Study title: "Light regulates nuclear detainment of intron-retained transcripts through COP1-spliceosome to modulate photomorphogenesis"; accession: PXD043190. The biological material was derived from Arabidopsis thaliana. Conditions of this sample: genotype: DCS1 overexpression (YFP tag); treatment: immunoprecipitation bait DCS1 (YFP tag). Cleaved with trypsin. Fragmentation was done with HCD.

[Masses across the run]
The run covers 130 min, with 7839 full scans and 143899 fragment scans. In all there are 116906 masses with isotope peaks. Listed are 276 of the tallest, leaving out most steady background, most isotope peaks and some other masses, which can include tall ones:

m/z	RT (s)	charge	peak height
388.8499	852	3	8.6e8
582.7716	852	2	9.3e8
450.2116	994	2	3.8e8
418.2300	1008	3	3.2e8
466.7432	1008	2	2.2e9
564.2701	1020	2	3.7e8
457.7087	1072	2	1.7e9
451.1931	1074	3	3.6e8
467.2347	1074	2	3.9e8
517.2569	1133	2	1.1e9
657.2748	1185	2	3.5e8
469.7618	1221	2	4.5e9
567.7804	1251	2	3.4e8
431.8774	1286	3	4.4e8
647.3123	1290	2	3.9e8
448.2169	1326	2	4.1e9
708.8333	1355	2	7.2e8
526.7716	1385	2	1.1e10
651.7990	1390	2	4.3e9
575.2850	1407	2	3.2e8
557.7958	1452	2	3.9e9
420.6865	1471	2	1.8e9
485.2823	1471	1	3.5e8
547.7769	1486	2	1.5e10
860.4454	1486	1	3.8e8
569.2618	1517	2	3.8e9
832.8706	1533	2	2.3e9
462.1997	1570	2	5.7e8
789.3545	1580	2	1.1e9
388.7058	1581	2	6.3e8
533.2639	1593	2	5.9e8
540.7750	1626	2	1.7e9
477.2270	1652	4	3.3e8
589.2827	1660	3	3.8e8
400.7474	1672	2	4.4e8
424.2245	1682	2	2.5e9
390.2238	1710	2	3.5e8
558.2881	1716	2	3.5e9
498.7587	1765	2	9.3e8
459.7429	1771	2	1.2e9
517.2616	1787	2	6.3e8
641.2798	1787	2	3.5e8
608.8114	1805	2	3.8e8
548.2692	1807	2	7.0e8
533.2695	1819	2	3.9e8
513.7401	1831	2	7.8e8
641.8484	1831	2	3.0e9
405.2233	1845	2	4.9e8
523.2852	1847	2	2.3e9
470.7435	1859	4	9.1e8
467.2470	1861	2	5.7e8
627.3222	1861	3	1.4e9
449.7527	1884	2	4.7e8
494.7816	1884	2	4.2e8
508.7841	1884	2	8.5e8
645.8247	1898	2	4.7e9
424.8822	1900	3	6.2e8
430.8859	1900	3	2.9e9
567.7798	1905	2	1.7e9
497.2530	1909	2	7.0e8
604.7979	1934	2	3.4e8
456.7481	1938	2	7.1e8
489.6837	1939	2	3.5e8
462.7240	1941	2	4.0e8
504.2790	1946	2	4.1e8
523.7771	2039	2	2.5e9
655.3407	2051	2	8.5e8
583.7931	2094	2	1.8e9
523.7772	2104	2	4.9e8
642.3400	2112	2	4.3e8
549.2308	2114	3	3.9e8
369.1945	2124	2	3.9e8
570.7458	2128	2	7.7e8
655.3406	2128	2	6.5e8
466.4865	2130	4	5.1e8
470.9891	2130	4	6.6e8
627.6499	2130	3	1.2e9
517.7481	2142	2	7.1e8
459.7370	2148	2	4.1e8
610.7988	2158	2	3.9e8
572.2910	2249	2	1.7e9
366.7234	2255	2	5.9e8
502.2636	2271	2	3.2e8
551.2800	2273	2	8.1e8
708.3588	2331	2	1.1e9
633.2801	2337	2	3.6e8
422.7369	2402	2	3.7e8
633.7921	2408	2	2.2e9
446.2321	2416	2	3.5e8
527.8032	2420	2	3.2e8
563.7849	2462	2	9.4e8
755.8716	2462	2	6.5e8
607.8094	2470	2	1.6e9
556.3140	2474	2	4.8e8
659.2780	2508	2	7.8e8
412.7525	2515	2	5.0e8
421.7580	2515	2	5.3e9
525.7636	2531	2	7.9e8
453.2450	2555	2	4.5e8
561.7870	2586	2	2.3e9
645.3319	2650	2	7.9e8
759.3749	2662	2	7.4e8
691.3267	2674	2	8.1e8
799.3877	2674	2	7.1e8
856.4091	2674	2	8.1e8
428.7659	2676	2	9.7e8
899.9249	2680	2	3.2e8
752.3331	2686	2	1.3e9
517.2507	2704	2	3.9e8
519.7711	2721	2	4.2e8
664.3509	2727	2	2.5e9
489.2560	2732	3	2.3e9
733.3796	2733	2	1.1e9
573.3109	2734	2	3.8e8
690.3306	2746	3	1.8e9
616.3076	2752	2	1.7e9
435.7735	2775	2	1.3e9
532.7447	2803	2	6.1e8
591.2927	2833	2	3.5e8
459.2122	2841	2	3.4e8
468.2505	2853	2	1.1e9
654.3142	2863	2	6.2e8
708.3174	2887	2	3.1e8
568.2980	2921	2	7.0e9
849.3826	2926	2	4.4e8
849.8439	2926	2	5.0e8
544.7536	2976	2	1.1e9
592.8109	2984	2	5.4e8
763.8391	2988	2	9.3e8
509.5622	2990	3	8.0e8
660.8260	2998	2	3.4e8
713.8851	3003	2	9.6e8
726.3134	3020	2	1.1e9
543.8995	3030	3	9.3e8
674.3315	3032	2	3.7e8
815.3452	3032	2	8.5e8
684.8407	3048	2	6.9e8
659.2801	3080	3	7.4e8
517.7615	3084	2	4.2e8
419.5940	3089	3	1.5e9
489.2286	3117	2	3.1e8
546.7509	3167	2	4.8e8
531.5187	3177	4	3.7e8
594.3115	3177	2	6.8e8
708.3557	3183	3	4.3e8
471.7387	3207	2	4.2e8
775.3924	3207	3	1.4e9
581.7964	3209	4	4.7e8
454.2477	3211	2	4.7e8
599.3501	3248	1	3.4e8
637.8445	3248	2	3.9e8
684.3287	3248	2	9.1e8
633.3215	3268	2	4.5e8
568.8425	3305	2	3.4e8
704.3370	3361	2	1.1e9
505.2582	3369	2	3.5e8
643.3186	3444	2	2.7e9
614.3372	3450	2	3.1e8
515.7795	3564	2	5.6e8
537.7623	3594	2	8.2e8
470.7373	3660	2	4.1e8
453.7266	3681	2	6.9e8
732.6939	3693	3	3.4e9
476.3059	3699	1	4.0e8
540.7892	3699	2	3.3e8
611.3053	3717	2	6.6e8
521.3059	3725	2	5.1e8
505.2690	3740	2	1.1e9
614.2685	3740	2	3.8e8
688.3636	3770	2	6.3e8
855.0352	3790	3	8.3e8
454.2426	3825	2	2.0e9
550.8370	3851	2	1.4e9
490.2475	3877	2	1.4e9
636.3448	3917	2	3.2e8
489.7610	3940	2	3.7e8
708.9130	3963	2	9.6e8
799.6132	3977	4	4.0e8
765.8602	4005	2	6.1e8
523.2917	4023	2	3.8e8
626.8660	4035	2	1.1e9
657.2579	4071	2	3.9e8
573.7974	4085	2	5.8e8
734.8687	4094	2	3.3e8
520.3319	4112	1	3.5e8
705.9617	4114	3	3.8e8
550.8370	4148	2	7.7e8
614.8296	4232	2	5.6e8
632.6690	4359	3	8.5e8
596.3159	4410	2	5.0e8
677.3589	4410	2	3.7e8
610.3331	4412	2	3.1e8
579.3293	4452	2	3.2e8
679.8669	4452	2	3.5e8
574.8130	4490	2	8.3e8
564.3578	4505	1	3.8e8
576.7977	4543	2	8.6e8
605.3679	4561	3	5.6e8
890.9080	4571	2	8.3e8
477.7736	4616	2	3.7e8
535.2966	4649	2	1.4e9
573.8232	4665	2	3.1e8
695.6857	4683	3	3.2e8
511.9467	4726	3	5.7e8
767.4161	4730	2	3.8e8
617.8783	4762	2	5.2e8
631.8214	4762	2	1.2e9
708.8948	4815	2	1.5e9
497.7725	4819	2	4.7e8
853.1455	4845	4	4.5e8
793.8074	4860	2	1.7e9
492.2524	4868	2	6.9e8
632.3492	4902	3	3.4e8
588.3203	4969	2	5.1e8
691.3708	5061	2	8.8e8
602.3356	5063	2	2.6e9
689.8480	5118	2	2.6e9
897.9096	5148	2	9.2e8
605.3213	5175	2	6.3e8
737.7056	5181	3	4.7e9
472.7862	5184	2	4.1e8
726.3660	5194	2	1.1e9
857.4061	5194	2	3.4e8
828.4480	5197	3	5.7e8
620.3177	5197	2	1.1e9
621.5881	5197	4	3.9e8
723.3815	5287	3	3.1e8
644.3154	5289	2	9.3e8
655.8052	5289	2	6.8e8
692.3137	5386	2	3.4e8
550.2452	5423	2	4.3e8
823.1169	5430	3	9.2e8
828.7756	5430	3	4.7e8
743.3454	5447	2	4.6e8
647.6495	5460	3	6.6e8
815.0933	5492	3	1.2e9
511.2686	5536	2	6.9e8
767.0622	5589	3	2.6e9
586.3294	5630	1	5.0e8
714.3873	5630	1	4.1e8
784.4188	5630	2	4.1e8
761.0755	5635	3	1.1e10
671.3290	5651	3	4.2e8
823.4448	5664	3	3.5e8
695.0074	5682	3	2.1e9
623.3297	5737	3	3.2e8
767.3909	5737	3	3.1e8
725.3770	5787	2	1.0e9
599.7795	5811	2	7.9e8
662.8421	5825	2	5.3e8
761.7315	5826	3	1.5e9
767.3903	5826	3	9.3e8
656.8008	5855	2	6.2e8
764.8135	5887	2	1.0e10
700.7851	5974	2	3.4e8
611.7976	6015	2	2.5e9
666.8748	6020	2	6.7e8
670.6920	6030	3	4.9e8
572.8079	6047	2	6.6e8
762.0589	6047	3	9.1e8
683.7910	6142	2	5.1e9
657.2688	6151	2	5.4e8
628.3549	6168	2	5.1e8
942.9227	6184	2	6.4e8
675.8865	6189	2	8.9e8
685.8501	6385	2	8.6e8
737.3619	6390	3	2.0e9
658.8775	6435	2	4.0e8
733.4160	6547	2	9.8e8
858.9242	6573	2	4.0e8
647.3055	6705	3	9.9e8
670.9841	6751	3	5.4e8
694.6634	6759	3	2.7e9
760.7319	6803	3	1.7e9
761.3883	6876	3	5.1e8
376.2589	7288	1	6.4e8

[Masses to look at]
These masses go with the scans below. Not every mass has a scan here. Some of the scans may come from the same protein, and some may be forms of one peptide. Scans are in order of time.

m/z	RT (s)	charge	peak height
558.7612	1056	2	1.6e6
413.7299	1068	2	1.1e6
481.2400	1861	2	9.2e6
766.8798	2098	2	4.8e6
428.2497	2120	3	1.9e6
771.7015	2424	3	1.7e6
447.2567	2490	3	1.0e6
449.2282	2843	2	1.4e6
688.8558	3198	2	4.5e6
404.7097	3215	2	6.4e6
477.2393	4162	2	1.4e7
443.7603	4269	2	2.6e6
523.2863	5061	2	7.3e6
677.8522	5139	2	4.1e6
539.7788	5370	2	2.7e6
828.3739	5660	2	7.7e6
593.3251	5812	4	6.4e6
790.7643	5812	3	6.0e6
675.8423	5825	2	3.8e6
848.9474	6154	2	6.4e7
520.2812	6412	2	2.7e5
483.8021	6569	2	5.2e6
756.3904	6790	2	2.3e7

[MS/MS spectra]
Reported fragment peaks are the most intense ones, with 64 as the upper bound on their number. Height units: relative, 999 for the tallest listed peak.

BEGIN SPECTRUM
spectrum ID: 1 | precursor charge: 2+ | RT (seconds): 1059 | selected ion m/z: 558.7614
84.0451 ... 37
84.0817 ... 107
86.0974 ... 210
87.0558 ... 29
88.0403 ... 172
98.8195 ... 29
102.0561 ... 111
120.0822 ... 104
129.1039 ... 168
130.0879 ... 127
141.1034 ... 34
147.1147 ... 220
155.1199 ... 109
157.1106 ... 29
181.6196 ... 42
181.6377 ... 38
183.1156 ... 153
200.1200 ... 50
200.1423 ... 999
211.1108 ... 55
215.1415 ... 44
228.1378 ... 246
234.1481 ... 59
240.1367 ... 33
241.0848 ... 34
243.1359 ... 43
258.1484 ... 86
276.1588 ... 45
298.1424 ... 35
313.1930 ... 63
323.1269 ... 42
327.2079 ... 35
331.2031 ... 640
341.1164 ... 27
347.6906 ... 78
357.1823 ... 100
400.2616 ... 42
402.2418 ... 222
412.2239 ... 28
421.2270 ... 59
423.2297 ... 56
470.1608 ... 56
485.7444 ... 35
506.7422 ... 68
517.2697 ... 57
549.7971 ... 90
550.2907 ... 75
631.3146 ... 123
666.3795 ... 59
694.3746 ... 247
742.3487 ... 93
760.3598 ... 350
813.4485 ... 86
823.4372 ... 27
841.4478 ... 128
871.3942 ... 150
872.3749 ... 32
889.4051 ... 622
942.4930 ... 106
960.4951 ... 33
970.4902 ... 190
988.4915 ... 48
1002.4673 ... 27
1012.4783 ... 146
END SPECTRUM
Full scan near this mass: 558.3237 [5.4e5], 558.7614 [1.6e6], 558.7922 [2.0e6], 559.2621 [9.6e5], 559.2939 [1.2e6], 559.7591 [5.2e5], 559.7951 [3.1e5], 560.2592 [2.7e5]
Likeliest peptide: NLEENDAPSK
Confidence in the match: 0.99
Protein: Probable pectin methylesterase CGR2 (CGR2, Q9M2Y6)
Fragment annotation:
147.11	y1
234.15	y2
331.20	y3
402.24	y4
517.27	y5
631.31	y6
760.36	y7
889.41	y8
228.14	b2
357.18	b3
129.10	y1-H2O
130.09	y1-NH3
313.19	y3-H2O
742.35	y7-H2O
871.39	y8-H2O
872.37	y8-NH3
211.11	b2-NH3
87.06	a1
200.14	a2
215.14	int(LE-CO)
243.14	int(LE)
84.05	imm. E-H2O
84.08	imm. K-NH3
86.10	imm. L/I
88.04	imm. D
102.06	imm. E

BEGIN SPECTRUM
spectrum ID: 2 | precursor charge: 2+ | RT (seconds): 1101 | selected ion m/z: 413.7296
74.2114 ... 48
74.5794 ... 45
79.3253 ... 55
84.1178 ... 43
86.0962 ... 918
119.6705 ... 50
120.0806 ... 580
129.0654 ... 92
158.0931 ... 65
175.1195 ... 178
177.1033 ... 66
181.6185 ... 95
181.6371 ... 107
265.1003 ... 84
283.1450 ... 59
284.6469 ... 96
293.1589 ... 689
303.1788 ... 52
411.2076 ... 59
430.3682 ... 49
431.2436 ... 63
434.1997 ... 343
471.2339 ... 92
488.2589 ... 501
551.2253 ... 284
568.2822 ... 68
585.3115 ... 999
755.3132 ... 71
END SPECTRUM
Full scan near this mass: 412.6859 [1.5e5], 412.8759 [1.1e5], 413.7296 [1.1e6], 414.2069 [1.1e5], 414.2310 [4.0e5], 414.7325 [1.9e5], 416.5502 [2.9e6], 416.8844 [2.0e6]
Likeliest peptide: AGLPGQQR
Confidence in the match: 0.99
Protein: Probable pectin methylesterase CGR2 (CGR2, Q9M2Y6)
Fragment annotation:
175.12	y1
303.18	y2
488.26	y4
585.31	y5
293.16	y5²⁺
129.07	b2
158.09	y1-NH3
471.23	y4-NH3
568.28	y5-NH3
284.65	y5-NH3²⁺
86.10	imm. L/I

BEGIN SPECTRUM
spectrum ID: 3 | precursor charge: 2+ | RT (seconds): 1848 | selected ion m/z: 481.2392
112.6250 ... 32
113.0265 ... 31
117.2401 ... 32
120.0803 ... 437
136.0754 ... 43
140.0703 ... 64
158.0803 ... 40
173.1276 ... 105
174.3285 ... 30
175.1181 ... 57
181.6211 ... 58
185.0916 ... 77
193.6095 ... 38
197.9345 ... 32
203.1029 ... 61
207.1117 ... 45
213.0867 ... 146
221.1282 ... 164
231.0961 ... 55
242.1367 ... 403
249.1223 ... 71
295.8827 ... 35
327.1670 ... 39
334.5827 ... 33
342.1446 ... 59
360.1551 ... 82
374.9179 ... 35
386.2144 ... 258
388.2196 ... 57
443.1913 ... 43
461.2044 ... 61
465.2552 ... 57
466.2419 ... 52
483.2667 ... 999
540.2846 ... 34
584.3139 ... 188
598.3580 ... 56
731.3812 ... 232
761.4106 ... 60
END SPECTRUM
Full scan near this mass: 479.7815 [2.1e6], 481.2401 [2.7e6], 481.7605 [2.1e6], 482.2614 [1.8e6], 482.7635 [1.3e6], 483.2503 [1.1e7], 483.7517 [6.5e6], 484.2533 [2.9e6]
Likeliest peptide: ETFTPPGGR
Confidence in the match: 0.99
Protein: Uncharacterized protein AT4g32930 (At4g32930, O82636)
Fragment annotation:
175.12	y1
386.21	y4
193.61	y4²⁺
483.27	y5
242.14	y5²⁺
584.31	y6
731.38	y7
231.10	b2
466.24	y5-NH3
213.09	b2-H2O
360.16	b3-H2O
461.20	b4-H2O
203.10	a2
221.13	int(TF-CO)
249.12	int(TF)
120.08	imm. F

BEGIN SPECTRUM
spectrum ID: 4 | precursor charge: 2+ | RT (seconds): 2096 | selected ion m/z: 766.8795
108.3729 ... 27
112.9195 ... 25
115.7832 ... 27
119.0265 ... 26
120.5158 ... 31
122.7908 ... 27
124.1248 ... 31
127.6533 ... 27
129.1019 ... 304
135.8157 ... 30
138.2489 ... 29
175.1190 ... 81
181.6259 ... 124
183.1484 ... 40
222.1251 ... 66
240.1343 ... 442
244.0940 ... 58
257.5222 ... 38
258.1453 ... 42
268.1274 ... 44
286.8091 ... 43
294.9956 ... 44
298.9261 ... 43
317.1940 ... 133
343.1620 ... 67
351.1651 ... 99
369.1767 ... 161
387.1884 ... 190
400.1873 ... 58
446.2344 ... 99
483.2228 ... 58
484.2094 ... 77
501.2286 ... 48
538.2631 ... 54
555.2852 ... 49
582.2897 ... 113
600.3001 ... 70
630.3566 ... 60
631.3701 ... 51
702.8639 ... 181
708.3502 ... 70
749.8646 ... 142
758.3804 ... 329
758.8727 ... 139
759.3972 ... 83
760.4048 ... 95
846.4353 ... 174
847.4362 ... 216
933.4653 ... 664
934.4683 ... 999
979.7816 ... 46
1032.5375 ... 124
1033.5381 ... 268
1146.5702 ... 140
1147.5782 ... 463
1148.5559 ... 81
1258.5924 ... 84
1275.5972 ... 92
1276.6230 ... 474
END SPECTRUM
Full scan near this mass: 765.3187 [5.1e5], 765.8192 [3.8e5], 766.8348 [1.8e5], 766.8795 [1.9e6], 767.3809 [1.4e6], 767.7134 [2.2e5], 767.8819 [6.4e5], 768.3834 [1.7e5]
Likeliest peptide: unknown

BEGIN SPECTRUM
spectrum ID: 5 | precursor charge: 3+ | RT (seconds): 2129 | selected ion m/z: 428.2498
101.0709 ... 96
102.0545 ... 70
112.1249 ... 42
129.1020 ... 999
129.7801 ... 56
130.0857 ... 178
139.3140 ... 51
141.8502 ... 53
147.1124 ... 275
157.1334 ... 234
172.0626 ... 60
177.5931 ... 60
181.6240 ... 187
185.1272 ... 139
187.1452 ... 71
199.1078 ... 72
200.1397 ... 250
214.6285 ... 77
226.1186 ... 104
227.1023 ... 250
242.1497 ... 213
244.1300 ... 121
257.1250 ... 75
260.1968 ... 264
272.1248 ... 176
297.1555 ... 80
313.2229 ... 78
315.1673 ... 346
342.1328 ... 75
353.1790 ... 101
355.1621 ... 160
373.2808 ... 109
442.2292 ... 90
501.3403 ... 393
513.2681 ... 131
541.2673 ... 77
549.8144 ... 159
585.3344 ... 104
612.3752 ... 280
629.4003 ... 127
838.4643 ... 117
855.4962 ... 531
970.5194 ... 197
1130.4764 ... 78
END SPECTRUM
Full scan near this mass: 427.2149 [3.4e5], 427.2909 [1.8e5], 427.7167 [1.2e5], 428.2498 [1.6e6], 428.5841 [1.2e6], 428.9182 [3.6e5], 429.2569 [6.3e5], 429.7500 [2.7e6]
Likeliest peptide: LAKDPEQGALLK
Confidence in the match: 0.99
Protein: Chlorophyll a-b binding protein CP26, chloroplastic (LHCB5, Q9XF89)
Fragment annotation:
147.11	y1
260.20	y2
373.28	y3
187.15	y3²⁺
501.34	y5
629.40	y6
855.50	y8
970.52	y9
549.81	y10²⁺
585.33	y11²⁺
185.13	b2
313.22	b3
214.63	b4²⁺
129.10	y1-H2O
130.09	y1-NH3
612.38	y6-NH3
838.46	y8-NH3
157.13	a2
199.11	int(PE-CO)
200.14	int(AK)
227.10	int(PE)
242.15	int(GAL)
244.13	int(KD)
257.13	int(QGA)
315.17	int(AKD)
355.16	int(PEQ)
101.07	imm. Q
102.05	imm. E

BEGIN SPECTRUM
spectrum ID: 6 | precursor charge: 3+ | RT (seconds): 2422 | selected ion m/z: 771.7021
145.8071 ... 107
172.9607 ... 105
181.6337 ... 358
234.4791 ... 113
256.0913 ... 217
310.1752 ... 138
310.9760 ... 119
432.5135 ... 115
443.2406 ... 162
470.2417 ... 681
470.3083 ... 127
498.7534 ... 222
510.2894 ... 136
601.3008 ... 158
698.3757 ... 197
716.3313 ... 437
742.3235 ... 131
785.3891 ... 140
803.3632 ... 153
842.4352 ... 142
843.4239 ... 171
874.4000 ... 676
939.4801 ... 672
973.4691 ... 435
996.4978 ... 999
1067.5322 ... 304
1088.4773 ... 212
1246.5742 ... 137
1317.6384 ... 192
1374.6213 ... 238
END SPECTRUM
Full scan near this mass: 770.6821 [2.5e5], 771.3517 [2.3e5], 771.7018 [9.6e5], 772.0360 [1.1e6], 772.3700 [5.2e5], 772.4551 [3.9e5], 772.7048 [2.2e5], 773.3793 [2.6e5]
Likeliest peptide: unassigned

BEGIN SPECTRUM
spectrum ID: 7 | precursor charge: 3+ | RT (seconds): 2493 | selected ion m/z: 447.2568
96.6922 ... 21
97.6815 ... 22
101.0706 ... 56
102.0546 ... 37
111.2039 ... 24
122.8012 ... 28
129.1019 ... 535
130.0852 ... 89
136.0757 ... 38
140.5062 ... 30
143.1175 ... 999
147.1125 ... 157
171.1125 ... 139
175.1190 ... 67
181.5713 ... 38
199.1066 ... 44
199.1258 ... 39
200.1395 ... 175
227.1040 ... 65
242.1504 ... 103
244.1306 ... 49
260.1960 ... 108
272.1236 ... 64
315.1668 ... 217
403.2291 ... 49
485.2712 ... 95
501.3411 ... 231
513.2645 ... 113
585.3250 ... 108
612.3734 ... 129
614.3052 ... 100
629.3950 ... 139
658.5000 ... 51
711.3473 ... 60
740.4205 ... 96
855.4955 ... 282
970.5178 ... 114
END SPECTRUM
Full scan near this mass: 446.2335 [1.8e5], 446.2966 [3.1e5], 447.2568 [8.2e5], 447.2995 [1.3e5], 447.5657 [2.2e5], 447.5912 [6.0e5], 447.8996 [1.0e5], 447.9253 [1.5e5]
Relative to scan 5, the neutral mass is about 57.02 Da heavier. Shared peaks include scan 5's y1, y2, y5, y6, y8, y9 and y11²⁺. Moved by the same mass: scan 5's b2 to 242.15 (b3 here).
Likeliest peptide: GLAKDPEQGALLK
Confidence in the match: 0.99
Protein: Chlorophyll a-b binding protein CP26, chloroplastic (LHCB5, Q9XF89)
Fragment annotation:
147.11	y1
260.20	y2
501.34	y5
629.40	y6
855.50	y8
970.52	y9
585.33	y11²⁺
171.11	b2
242.15	b3
485.27	b5
129.10	y1-H2O
130.09	y1-NH3
612.37	y6-NH3
740.42	y7-H2O
143.12	a2
199.11	int(PE-CO)
200.14	int(AK)
227.10	int(PE)
244.13	int(KD)
315.17	int(AKD)
101.07	imm. Q
102.05	imm. E

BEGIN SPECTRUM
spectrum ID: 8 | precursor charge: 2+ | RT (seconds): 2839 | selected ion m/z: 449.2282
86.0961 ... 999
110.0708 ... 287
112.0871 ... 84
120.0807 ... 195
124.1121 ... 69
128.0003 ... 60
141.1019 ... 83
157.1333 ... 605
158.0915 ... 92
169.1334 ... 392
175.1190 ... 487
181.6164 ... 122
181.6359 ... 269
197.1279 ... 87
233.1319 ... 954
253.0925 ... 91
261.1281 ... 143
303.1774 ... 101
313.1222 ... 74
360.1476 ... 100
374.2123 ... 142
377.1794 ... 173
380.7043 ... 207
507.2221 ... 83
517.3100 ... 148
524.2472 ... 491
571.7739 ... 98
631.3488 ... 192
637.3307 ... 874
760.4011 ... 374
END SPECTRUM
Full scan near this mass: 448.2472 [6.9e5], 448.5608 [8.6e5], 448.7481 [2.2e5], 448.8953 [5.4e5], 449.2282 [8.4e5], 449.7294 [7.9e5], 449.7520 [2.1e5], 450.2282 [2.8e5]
Likeliest peptide: M(ox)ILFSDR
Confidence in the match: 0.75
Other contenders: another sequence or form (0.25)
Protein: Cell division topological specificity factor homolog, chloroplastic (MINE1, Q9C4Z7), if the peptide is right
Fragment annotation:
175.12	y1
377.18	y3
524.25	y4
637.33	y5
261.13	b2
374.21	b3
158.09	y1-NH3
360.15	y3-NH3
507.22	y4-NH3
197.13	b2-CH4SO
233.13	a2
86.10	imm. L/I
112.09	imm. R-NH3
120.08	imm. F

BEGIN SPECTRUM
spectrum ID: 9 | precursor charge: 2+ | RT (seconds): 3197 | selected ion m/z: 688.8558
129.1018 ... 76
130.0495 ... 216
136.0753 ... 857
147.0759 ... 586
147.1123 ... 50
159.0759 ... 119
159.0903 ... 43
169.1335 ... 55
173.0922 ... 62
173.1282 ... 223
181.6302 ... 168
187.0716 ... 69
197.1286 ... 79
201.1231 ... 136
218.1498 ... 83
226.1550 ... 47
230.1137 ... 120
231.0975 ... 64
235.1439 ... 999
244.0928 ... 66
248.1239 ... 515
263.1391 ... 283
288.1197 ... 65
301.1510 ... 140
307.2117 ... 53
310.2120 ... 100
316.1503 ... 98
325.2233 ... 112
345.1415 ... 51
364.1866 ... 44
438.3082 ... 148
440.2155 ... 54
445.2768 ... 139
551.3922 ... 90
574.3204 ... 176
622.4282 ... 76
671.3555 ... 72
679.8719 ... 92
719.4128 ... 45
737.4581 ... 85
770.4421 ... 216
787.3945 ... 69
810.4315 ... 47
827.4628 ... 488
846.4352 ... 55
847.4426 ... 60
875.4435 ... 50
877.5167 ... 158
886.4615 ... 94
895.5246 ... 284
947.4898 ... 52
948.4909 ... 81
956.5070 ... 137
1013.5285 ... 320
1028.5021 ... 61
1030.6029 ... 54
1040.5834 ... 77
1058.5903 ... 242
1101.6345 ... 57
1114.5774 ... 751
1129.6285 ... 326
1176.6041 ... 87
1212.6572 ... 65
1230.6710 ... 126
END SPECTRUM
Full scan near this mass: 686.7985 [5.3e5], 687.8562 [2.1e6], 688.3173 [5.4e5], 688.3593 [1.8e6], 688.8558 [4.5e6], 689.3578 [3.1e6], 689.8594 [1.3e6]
Likeliest peptide: YVTGEGPVENLAK
Confidence in the match: 0.99
Protein: Chlorophyll a-b binding protein CP26, chloroplastic (LHCB5, Q9XF89)
Fragment annotation:
147.11	y1
218.15	y2
445.28	y4
574.32	y5
770.44	y7
827.46	y8
956.51	y9
1013.53	y10
1114.58	y11
263.14	b2
364.19	b3
129.10	y1-H2O
201.12	y2-NH3
810.43	y8-NH3
235.14	a2
159.08	int(TG)
169.13	int(PV-CO)
187.07	int(GE)
197.13	int(PV)
244.09	int(EN)
288.12	int(TGE)
345.14	int(TGEG)
440.22	int(PVEN)
136.08	imm. Y

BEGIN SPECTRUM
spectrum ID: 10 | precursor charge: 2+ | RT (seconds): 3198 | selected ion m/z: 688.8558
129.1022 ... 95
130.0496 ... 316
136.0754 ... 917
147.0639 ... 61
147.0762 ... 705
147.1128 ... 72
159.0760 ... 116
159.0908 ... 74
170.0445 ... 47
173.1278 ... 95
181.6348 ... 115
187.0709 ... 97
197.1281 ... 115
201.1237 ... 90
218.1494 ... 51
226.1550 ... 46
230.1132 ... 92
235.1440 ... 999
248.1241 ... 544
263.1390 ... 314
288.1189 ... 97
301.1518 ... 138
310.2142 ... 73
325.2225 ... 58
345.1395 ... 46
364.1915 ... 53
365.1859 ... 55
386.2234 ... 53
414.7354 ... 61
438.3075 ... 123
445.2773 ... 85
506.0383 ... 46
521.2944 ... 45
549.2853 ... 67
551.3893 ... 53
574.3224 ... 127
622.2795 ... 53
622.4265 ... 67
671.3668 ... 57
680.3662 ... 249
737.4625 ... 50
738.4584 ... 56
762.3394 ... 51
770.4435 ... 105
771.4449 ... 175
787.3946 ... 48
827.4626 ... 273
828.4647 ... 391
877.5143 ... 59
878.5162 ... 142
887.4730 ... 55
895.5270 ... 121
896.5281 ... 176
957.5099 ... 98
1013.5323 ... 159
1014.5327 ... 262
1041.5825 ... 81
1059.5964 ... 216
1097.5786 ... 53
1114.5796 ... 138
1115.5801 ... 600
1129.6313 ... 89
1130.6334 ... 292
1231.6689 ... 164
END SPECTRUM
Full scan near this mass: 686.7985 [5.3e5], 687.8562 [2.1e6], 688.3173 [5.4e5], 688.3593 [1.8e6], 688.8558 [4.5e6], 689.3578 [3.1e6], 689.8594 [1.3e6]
Same precursor as scan 9 and at about the same time. The peaks in common include scan 9's y1, y2, y4, y5, y7, y8, y10 and y11.
Likeliest peptide: YVTGEGPVENLAK
Confidence in the match: 0.99
Protein: Chlorophyll a-b binding protein CP26, chloroplastic (LHCB5, Q9XF89)
Fragment annotation:
147.11	y1
218.15	y2
445.28	y4
574.32	y5
770.44	y7
827.46	y8
1013.53	y10
1114.58	y11
263.14	b2
364.19	b3
129.10	y1-H2O
201.12	y2-NH3
549.29	y11-NH3²⁺
235.14	a2
288.12	int(TGE)
345.14	int(TGEG)
136.08	imm. Y

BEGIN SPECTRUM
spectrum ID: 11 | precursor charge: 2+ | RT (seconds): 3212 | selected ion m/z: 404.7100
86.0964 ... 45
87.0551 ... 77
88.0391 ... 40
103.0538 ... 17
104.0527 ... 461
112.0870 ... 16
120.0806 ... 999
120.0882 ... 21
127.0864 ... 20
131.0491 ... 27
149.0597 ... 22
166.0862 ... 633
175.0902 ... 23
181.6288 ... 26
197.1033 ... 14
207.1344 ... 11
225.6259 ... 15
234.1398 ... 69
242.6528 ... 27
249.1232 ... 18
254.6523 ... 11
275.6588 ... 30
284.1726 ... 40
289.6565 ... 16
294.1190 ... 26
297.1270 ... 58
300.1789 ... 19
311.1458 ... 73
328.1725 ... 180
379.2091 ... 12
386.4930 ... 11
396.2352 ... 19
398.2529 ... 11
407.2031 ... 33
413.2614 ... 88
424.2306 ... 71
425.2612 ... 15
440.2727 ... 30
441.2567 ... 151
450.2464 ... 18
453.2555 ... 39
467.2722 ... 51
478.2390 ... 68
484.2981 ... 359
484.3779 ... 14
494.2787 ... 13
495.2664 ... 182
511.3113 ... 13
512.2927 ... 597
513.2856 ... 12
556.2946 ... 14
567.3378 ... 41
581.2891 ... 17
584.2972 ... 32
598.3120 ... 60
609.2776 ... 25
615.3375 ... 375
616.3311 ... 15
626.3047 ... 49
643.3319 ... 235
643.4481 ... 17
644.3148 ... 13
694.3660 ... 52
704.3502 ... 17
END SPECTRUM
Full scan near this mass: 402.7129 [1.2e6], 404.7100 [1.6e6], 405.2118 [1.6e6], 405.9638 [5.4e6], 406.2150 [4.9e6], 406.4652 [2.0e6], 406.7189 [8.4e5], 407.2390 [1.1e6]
Likeliest peptide: NGRLAMF
Confidence in the match: 0.98
Protein: Chlorophyll a-b binding protein CP26, chloroplastic (LHCB5, Q9XF89) (or a close relative)
Fragment annotation:
166.09	y1
297.13	y2
694.37	y6
328.17	b3
441.26	b4
512.29	b5
643.33	b6
311.15	b3-NH3
424.23	b4-NH3
494.28	b5-H2O
495.27	b5-NH3
626.30	b6-NH3
87.06	a1
300.18	a3
413.26	a4
484.30	a5
615.34	a6
398.25	int(GRLA)
86.10	imm. L/I
104.05	imm. M
112.09	imm. R-NH3
120.08	imm. F

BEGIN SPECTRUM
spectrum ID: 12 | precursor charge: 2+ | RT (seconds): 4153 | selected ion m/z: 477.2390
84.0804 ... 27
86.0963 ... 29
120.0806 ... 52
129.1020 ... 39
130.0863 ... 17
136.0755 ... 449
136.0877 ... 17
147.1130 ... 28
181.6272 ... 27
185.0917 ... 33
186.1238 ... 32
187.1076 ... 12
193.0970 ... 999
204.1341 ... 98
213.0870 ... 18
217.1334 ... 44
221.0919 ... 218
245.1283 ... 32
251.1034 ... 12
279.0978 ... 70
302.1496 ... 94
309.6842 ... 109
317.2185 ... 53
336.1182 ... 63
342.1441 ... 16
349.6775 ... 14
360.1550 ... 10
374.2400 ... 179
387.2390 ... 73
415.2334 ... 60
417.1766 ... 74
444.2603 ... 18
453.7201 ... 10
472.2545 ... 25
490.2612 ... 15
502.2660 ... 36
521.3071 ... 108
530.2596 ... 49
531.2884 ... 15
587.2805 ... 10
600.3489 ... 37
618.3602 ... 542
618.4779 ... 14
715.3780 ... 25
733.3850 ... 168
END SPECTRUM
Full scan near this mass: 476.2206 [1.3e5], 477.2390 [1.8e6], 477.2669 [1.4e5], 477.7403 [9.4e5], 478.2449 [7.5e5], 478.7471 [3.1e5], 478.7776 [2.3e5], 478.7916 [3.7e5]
Likeliest peptide: GYDPFGLGK
Confidence in the match: 0.99
Protein: Chlorophyll a-b binding protein CP26, chloroplastic (LHCB5, Q9XF89)
Fragment annotation:
147.11	y1
204.13	y2
317.22	y3
374.24	y4
521.31	y5
618.36	y6
309.68	y6²⁺
733.39	y7
221.09	b2
336.12	b3
129.10	y1-H2O
130.09	y1-NH3
186.12	y2-H2O
187.11	y2-NH3
715.38	y7-H2O
193.10	a2
185.09	int(DP-CO)
213.09	int(DP)
217.13	int(PF-CO)
245.13	int(PF)
251.10	int(YD-CO)
279.10	int(YD)
302.15	int(PFG)
360.16	int(DPF)
415.23	int(PFGL)
417.18	int(DPFG)
472.25	int(PFGLG)
84.08	imm. K-NH3
86.10	imm. L/I
120.08	imm. F
136.08	imm. Y

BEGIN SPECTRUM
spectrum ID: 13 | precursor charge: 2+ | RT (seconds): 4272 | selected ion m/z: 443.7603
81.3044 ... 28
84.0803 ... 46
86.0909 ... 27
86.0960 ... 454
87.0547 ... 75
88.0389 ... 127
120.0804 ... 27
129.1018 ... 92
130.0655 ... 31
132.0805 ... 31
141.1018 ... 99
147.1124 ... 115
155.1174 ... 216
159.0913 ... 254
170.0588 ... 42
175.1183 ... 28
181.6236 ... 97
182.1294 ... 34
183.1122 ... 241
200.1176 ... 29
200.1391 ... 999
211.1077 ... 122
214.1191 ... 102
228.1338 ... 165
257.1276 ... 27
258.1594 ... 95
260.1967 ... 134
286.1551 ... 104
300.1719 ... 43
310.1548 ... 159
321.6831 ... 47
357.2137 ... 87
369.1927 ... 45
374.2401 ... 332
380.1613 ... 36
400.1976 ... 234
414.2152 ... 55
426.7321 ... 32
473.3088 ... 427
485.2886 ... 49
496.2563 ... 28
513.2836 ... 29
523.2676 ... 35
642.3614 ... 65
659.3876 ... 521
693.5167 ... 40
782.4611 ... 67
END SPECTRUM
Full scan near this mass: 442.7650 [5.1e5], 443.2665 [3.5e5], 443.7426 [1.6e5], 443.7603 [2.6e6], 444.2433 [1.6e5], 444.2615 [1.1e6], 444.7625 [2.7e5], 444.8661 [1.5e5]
Likeliest peptide: unidentified

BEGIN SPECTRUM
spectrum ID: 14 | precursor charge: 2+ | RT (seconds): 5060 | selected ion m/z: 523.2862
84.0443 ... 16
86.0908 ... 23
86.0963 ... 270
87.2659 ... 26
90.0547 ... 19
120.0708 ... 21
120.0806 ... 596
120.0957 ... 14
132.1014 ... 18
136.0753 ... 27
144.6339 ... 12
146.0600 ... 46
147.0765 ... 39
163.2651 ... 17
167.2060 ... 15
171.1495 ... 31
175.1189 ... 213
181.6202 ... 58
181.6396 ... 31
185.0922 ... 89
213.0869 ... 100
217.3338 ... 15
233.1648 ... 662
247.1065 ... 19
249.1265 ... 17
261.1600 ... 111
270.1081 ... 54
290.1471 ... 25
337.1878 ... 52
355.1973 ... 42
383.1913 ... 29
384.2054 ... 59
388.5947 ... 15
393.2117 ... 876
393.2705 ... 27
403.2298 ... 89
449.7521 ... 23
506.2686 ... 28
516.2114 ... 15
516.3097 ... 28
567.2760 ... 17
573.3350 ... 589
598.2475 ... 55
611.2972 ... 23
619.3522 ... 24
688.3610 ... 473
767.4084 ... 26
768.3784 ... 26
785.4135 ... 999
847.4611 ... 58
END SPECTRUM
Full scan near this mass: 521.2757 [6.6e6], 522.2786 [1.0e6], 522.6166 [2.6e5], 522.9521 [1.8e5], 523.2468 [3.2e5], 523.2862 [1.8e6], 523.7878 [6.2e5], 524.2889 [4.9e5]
Likeliest peptide: FLPDGLLDR
Confidence in the match: 0.99
Protein: Chlorophyll a-b binding protein CP26, chloroplastic (LHCB5, Q9XF89)
Fragment annotation:
175.12	y1
290.15	y2
403.23	y3
516.31	y4
573.34	y5
688.36	y6
785.41	y7
393.21	y7²⁺
449.75	y8²⁺
261.16	b2
767.41	y7-H2O
384.21	y7-H2O²⁺
233.16	a2
185.09	int(PD-CO)
213.09	int(PD)
270.11	int(PDG)
383.19	int(LPDG)
86.10	imm. L/I
120.08	imm. F

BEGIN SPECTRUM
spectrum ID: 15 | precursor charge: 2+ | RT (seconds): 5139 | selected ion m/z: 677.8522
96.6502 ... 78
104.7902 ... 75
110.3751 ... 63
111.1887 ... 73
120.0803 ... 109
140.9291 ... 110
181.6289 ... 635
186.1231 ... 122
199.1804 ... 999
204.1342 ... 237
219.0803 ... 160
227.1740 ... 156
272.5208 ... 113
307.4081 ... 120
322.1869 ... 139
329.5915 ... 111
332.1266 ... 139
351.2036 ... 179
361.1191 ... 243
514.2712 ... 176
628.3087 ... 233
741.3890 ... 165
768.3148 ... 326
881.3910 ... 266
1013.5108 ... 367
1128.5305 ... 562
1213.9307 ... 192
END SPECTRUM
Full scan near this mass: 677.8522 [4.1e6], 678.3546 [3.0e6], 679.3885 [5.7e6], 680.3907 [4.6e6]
Likeliest peptide: LLDGNTLNYFGK
Confidence in the match: 0.99
Protein: Chlorophyll a-b binding protein CP26, chloroplastic (LHCB5, Q9XF89)
Fragment annotation:
204.13	y2
351.20	y3
514.27	y4
628.31	y5
741.39	y6
1013.51	y9
1128.53	y10
227.17	b2
186.12	y2-H2O
199.18	a2
120.08	imm. F

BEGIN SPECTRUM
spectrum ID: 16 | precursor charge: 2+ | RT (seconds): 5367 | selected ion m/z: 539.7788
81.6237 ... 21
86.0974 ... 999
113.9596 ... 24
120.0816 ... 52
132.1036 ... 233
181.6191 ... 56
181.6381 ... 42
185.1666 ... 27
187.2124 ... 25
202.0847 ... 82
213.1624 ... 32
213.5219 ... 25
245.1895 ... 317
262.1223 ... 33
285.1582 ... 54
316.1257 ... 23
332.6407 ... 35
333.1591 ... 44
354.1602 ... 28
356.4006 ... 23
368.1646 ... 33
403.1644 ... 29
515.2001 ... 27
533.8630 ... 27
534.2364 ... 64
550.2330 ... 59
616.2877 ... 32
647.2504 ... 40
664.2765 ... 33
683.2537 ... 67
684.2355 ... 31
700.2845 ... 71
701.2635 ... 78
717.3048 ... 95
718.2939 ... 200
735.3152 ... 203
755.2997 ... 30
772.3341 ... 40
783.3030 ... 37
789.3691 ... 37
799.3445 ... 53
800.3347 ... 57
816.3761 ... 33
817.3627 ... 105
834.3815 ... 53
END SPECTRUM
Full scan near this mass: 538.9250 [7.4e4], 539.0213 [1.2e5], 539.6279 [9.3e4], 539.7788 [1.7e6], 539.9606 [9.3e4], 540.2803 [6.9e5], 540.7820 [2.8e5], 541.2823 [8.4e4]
Likeliest peptide: SNSNFNAVIL
Confidence in the match: 0.99
Protein: Large ribosomal subunit protein eL18x (RPL18C, Q940B0)
Fragment annotation:
132.10	y1
245.19	y2
202.08	b2
403.16	b4
550.23	b5
664.28	b6
735.32	b7
834.38	b8
647.25	b6-NH3
717.30	b7-H2O
718.29	b7-NH3
816.38	b8-H2O
817.36	b8-NH3
185.17	int(VI-CO)
213.16	int(VI)
262.12	int(NF)
285.16	int(NAV)
333.16	int(FNA)
86.10	imm. L/I
120.08	imm. F

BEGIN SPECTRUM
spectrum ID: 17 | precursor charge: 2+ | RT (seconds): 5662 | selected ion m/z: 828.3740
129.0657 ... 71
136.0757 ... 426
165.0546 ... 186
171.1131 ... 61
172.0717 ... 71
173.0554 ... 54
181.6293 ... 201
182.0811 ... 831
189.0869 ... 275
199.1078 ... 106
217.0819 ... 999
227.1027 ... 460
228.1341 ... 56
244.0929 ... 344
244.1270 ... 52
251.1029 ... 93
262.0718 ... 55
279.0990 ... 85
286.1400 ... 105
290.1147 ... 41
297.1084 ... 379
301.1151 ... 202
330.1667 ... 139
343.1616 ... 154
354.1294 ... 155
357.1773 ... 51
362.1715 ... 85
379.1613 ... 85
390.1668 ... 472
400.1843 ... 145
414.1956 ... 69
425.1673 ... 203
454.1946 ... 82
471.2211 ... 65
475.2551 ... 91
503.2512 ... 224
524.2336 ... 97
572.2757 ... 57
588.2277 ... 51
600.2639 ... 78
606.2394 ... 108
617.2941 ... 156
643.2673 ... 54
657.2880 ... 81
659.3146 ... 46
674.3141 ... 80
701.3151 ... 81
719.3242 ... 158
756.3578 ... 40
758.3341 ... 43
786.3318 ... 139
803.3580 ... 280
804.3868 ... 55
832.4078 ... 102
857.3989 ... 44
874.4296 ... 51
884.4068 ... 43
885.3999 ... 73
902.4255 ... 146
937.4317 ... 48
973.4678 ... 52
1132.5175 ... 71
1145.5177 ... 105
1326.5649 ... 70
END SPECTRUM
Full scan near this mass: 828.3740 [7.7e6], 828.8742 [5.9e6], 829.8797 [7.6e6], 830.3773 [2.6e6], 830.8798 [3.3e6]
Likeliest peptide: SEIPEYLNGEVAGDY
Confidence in the match: 0.99
Protein: Chlorophyll a-b binding protein CP26, chloroplastic (LHCB5, Q9XF89)
Fragment annotation:
182.08	y1
297.11	y2
354.13	y3
425.17	y4
524.23	y5
937.43	y9
217.08	b2
330.17	b3
719.32	b6
832.41	b7
1132.52	b10
279.10	y2-H2O
701.32	b6-H2O
189.09	a2
129.07	int(AG)
171.11	int(VA)
172.07	int(NG)
173.06	int(GD)
199.11	int(PE-CO)
227.10	int(PE)
228.13	int(LN)
244.09	int(AGD)
286.14	int(GEV)
301.12	int(NGE)
343.16	int(VAGD)
357.18	int(GEVA)
390.17	int(PEY)
400.18	int(NGEV)
414.20	int(LNGE)
503.25	int(IPEY)
617.29	int(PEYLN)
674.31	int(PEYLNG)
136.08	imm. Y

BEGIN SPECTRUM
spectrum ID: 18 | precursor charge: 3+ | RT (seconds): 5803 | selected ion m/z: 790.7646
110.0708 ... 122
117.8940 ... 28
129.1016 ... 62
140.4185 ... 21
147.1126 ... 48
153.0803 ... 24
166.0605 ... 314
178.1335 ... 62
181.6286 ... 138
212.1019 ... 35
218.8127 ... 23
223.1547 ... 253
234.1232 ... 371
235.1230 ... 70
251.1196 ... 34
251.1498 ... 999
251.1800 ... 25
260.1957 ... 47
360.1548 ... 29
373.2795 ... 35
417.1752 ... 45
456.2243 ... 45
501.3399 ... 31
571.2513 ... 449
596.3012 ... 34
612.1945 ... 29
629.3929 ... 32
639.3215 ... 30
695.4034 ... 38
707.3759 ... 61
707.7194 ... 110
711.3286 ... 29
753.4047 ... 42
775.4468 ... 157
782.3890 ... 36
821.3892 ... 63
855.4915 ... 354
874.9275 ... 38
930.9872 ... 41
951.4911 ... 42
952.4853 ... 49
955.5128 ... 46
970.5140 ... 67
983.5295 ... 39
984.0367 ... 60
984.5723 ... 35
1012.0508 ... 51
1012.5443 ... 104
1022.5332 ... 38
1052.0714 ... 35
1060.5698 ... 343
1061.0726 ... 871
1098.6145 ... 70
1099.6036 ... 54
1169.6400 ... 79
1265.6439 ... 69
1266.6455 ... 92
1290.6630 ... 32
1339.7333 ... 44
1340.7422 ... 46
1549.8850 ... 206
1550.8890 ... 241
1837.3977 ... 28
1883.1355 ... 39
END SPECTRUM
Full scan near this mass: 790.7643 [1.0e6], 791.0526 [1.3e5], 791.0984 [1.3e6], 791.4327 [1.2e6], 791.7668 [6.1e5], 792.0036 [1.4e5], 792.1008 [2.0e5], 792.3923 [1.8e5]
Relative to scan 7, this peptide measures about 1030.52 Da heavier. Shared peaks include scan 7's y1, y2, y5, y6, y8 and y9.
Likeliest peptide: LHPGGPFDPLGLAKDPEQGALLK
Confidence in the match: 0.99
Protein: Chlorophyll a-b binding protein CP26, chloroplastic (LHCB5, Q9XF89)
Fragment annotation:
147.11	y1
260.20	y2
373.28	y3
501.34	y5
629.39	y6
855.49	y8
970.51	y9
1098.61	y10
1169.64	y11
1339.73	y13
1549.89	y15
775.45	y15²⁺
983.53	y19²⁺
1012.05	y20²⁺
1060.57	y21²⁺
251.15	b2
821.39	b8
129.10	y1-H2O
223.15	a2
212.10	int(PGG)
360.15	int(PFD)
417.18	int(GPFD)
456.22	int(PGGPF)
571.25	int(PGGPFD)
596.30	int(PEQGAL)
110.07	imm. H
984.04	y19²⁺ iso1
1012.54	y20²⁺ iso1
1340.74	y13 iso1
1550.89	y15 iso1

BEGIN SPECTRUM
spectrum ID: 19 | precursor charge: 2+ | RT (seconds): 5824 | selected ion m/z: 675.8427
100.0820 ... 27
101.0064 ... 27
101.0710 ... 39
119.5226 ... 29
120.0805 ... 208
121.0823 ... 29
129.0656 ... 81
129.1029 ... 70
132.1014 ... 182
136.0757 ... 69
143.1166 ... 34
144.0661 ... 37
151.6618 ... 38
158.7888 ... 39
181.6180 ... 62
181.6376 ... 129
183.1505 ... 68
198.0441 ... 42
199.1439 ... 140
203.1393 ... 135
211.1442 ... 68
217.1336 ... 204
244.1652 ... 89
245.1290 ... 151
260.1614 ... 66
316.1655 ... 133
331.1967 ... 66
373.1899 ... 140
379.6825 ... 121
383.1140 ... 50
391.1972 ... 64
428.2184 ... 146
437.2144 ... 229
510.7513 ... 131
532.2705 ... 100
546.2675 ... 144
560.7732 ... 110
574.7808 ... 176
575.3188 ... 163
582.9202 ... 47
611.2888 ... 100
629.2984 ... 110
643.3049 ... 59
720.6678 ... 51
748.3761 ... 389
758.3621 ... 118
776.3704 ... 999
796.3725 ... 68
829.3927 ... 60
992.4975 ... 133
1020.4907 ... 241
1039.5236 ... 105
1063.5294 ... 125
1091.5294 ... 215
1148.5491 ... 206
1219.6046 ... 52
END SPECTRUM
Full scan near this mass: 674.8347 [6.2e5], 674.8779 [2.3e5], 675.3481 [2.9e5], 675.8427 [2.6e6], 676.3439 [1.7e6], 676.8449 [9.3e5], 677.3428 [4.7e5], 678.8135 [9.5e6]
Likeliest peptide: RVGDGGSFPFAGAL
Confidence in the match: 0.99
Protein: Probable pectin methylesterase CGR2 (CGR2, Q9M2Y6)
Fragment annotation:
132.10	y1
203.14	y2
260.16	y3
331.20	y4
575.32	y6
428.22	b4
629.30	b7
776.37	b8
437.21	b9²⁺
1020.49	b10
510.75	b10²⁺
1091.53	b11
546.27	b11²⁺
1148.55	b12
574.78	b12²⁺
611.29	b7-H2O
758.36	b8-H2O
379.68	b8-H2O²⁺
748.38	a8
992.50	a10
1063.53	a11
101.07	int(AG-CO)
129.07	int(AG)
217.13	int(FP-CO)
245.13	int(FP)
316.17	int(PFA)
373.19	int(PFAG)
120.08	imm. F
121.08	imm. F iso1

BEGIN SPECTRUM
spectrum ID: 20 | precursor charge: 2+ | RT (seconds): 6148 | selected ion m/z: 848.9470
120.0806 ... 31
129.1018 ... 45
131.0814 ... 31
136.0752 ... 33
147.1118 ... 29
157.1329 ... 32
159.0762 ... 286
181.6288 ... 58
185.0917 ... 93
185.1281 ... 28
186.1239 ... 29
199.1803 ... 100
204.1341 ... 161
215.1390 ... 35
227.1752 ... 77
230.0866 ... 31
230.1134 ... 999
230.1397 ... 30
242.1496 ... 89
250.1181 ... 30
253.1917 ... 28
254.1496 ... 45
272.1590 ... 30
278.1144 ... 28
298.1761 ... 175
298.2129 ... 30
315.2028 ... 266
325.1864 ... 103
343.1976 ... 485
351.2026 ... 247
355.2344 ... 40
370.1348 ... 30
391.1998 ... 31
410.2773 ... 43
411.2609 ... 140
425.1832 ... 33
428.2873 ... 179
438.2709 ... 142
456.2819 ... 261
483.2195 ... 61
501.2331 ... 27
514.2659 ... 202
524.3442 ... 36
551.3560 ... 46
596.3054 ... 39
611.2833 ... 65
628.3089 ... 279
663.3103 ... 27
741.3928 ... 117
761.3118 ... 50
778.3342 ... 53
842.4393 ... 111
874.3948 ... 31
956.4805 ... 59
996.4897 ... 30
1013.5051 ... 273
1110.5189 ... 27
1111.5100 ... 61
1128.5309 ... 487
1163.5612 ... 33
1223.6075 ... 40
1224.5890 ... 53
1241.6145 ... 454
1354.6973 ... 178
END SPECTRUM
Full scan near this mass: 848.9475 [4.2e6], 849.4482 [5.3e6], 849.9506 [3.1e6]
Relative to scan 15, this peptide measures about 342.19 Da heavier. Shared peaks include scan 15's y2, y3, y4, y5, y6, y9 and y10.
Likeliest peptide: TGALLLDGNTLNYFGK
Confidence in the match: 0.99
Protein: Chlorophyll a-b binding protein CP26, chloroplastic (LHCB5, Q9XF89)
Fragment annotation:
147.11	y1
204.13	y2
351.20	y3
514.27	y4
628.31	y5
741.39	y6
842.44	y7
956.48	y8
1013.51	y9
1128.53	y10
1241.61	y11
1354.70	y12
159.08	b2
230.11	b3
343.20	b4
456.28	b5
129.10	y1-H2O
186.12	y2-H2O
611.28	y5-NH3
1110.52	y10-H2O
1111.51	y10-NH3
1223.61	y11-H2O
1224.59	y11-NH3
325.19	b4-H2O
438.27	b5-H2O
551.36	b6-H2O
131.08	a2
315.20	a4
428.29	a5
157.13	int(AL-CO)
185.13	int(AL)
199.18	int(LL-CO)
215.14	int(TL)
227.18	int(LL)
242.15	int(GAL)
250.12	int(NY-CO)
278.11	int(NY)
298.21	int(ALL)
355.23	int(GALL)
391.20	int(LNY)
425.18	int(NYF)
120.08	imm. F
136.08	imm. Y

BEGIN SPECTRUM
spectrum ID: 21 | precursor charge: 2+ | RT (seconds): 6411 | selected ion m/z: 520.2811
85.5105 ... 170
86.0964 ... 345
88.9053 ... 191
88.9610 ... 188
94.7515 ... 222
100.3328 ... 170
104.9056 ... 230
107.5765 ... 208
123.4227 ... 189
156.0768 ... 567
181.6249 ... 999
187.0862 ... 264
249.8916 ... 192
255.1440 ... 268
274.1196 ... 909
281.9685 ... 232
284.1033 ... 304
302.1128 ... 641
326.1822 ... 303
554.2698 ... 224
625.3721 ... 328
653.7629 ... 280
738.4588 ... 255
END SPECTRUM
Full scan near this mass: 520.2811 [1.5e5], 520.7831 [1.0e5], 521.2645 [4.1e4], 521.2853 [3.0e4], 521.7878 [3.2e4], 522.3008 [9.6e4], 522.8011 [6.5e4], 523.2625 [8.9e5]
Likeliest peptide: DWLSLVAVH
Confidence in the match: 0.50
Other contenders: DWISLVAVH (0.50)
Protein: PHD finger protein ALFIN-LIKE 4 (AL4, O81488) (or a close relative)
Fragment annotation, assuming the first:
156.08	y1
255.14	y2
326.18	y3
625.37	y6
738.46	y7
302.11	b2
284.10	b2-H2O
274.12	a2
86.10	imm. L/I

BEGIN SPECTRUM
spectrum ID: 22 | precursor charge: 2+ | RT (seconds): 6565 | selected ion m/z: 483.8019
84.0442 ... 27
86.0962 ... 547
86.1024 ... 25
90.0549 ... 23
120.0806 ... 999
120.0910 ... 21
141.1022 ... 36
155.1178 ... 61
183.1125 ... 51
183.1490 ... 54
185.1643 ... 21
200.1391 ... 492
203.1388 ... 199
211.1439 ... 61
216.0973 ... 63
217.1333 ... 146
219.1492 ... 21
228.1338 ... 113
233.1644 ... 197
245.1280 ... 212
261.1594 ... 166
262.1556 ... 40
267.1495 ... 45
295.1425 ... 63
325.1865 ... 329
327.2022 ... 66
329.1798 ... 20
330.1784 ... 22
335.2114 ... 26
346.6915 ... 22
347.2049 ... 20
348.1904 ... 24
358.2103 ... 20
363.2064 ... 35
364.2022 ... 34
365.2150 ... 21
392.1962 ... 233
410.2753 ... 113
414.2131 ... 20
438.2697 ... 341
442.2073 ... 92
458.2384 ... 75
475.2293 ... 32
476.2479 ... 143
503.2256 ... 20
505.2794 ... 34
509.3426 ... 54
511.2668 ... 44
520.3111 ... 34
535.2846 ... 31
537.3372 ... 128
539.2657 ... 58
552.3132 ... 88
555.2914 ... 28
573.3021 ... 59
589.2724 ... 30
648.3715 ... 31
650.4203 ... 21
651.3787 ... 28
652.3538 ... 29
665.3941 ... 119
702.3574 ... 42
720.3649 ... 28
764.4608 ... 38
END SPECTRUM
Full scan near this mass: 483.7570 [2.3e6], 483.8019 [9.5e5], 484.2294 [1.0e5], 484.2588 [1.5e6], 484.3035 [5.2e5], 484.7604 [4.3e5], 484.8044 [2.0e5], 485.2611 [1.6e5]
Likeliest peptide: NIPINLVLA
Confidence in the match: 0.99
Protein: Chlorophyll a-b binding protein CP26, chloroplastic (LHCB5, Q9XF89)
Fragment annotation:
90.05	y1
203.14	y2
228.13	b2
325.19	b3
438.27	b4
552.31	b5
665.39	b6
764.46	b7
535.28	b5-NH3
648.37	b6-NH3
200.14	a2
410.28	a4
327.20	int(NLV)
537.34	int(PINLV)
650.42	int(PINLVL)
86.10	imm. L/I

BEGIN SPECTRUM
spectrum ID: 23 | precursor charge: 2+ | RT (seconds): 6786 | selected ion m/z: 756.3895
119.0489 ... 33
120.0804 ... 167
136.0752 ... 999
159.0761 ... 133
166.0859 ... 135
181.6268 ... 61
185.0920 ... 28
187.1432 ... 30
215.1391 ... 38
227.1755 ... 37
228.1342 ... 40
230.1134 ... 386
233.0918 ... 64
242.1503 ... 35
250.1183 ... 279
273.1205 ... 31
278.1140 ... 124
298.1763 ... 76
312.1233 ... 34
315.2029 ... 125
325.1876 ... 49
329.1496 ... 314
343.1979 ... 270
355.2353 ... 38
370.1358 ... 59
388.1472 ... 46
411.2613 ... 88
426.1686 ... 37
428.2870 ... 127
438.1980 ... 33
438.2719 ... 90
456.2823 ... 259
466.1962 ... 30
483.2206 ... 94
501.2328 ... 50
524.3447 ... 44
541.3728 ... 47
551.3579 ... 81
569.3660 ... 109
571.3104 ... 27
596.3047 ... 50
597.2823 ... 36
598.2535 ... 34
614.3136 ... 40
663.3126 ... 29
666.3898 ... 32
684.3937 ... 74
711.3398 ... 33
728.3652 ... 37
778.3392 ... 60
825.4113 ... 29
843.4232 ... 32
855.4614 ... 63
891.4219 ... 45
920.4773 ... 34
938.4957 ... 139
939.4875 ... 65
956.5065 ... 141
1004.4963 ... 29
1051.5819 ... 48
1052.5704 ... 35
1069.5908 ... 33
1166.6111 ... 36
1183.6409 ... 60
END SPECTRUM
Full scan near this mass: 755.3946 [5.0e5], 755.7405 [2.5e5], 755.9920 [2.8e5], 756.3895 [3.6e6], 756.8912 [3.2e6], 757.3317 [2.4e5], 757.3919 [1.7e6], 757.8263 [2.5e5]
Relative to scan 20, this peptide measures about 185.12 Da lighter. The peaks in common include scan 20's b2, b3, b4 and b5. Shifted by that mass: scan 20's y3 to 166.09 (y1 here), y4 to 329.15 (y2 here).
Likeliest peptide: TGALLLDGNTLNYF
Confidence in the match: 0.99
Protein: Chlorophyll a-b binding protein CP26, chloroplastic (LHCB5, Q9XF89)
Fragment annotation:
166.09	y1
329.15	y2
159.08	b2
230.11	b3
343.20	b4
456.28	b5
569.37	b6
684.39	b7
855.46	b9
956.51	b10
1069.59	b11
1183.64	b12
426.17	y3-NH3
325.19	b4-H2O
438.27	b5-H2O
551.36	b6-H2O
938.50	b10-H2O
939.49	b10-NH3
1051.58	b11-H2O
1052.57	b11-NH3
1166.61	b12-NH3
315.20	a4
428.29	a5
541.37	a6
187.14	int(TL-CO)
215.14	int(TL)
227.18	int(LL)
228.13	int(LN)
242.15	int(GAL)
250.12	int(NY-CO)
273.12	int(GNT)
278.11	int(NY)
355.24	int(GALL)
388.15	int(DGNT)
120.08	imm. F
136.08	imm. Y

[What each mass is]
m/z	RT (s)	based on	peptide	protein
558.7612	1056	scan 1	NLEENDAPSK	CGR2
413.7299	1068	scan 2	AGLPGQQR	CGR2
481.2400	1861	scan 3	ETFTPPGGR	Uncharacterized protein AT4g32930 (O82636)
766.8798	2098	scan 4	unlabelled	-
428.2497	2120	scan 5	LAKDPEQGALLK	LHCB5
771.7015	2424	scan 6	unlabelled	-
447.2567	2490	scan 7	GLAKDPEQGALLK	LHCB5
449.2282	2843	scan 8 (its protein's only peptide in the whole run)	M(ox)ILFSDR (uncertain)	MINE1, if the peptide is right (rests on one peptide)
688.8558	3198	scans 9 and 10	YVTGEGPVENLAK	LHCB5
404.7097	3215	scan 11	NGRLAMF	LHCB5 (or a close relative)
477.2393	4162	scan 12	GYDPFGLGK	LHCB5
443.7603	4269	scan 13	unlabelled	-
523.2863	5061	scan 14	FLPDGLLDR	LHCB5
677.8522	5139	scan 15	LLDGNTLNYFGK	LHCB5
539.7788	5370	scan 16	SNSNFNAVIL	RPL18C
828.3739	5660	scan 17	SEIPEYLNGEVAGDY	LHCB5
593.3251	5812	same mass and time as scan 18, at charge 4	LHPGGPFDPLGLAKDPEQGALLK	LHCB5
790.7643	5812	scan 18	LHPGGPFDPLGLAKDPEQGALLK	LHCB5
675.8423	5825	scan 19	RVGDGGSFPFAGAL	CGR2
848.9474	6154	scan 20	TGALLLDGNTLNYFGK	LHCB5
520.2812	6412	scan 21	DWLSLVAVH (I or L uncertain)	AL4 (or a close relative)
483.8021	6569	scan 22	NIPINLVLA	LHCB5
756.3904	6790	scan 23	TGALLLDGNTLNYF	LHCB5

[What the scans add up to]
- Scans 1, 2 and 19: 3 peptides of Probable pectin methylesterase CGR2 (CGR2, Q9M2Y6). These scans cover residues 11-24, 192-199 and 228-237 of its 261 residues.
- Scans 5, 7, 9, 10, 11, 12, 14, 15, 17, 18, 20, 22 and 23: 12 peptides of Chlorophyll a-b binding protein CP26, chloroplastic (LHCB5, Q9XF89). These scans cover residues 70-102, 150-174, 200-222, 228-234 and 244-256 of its 280 residues. 1 of the peptides could also come from a close relative.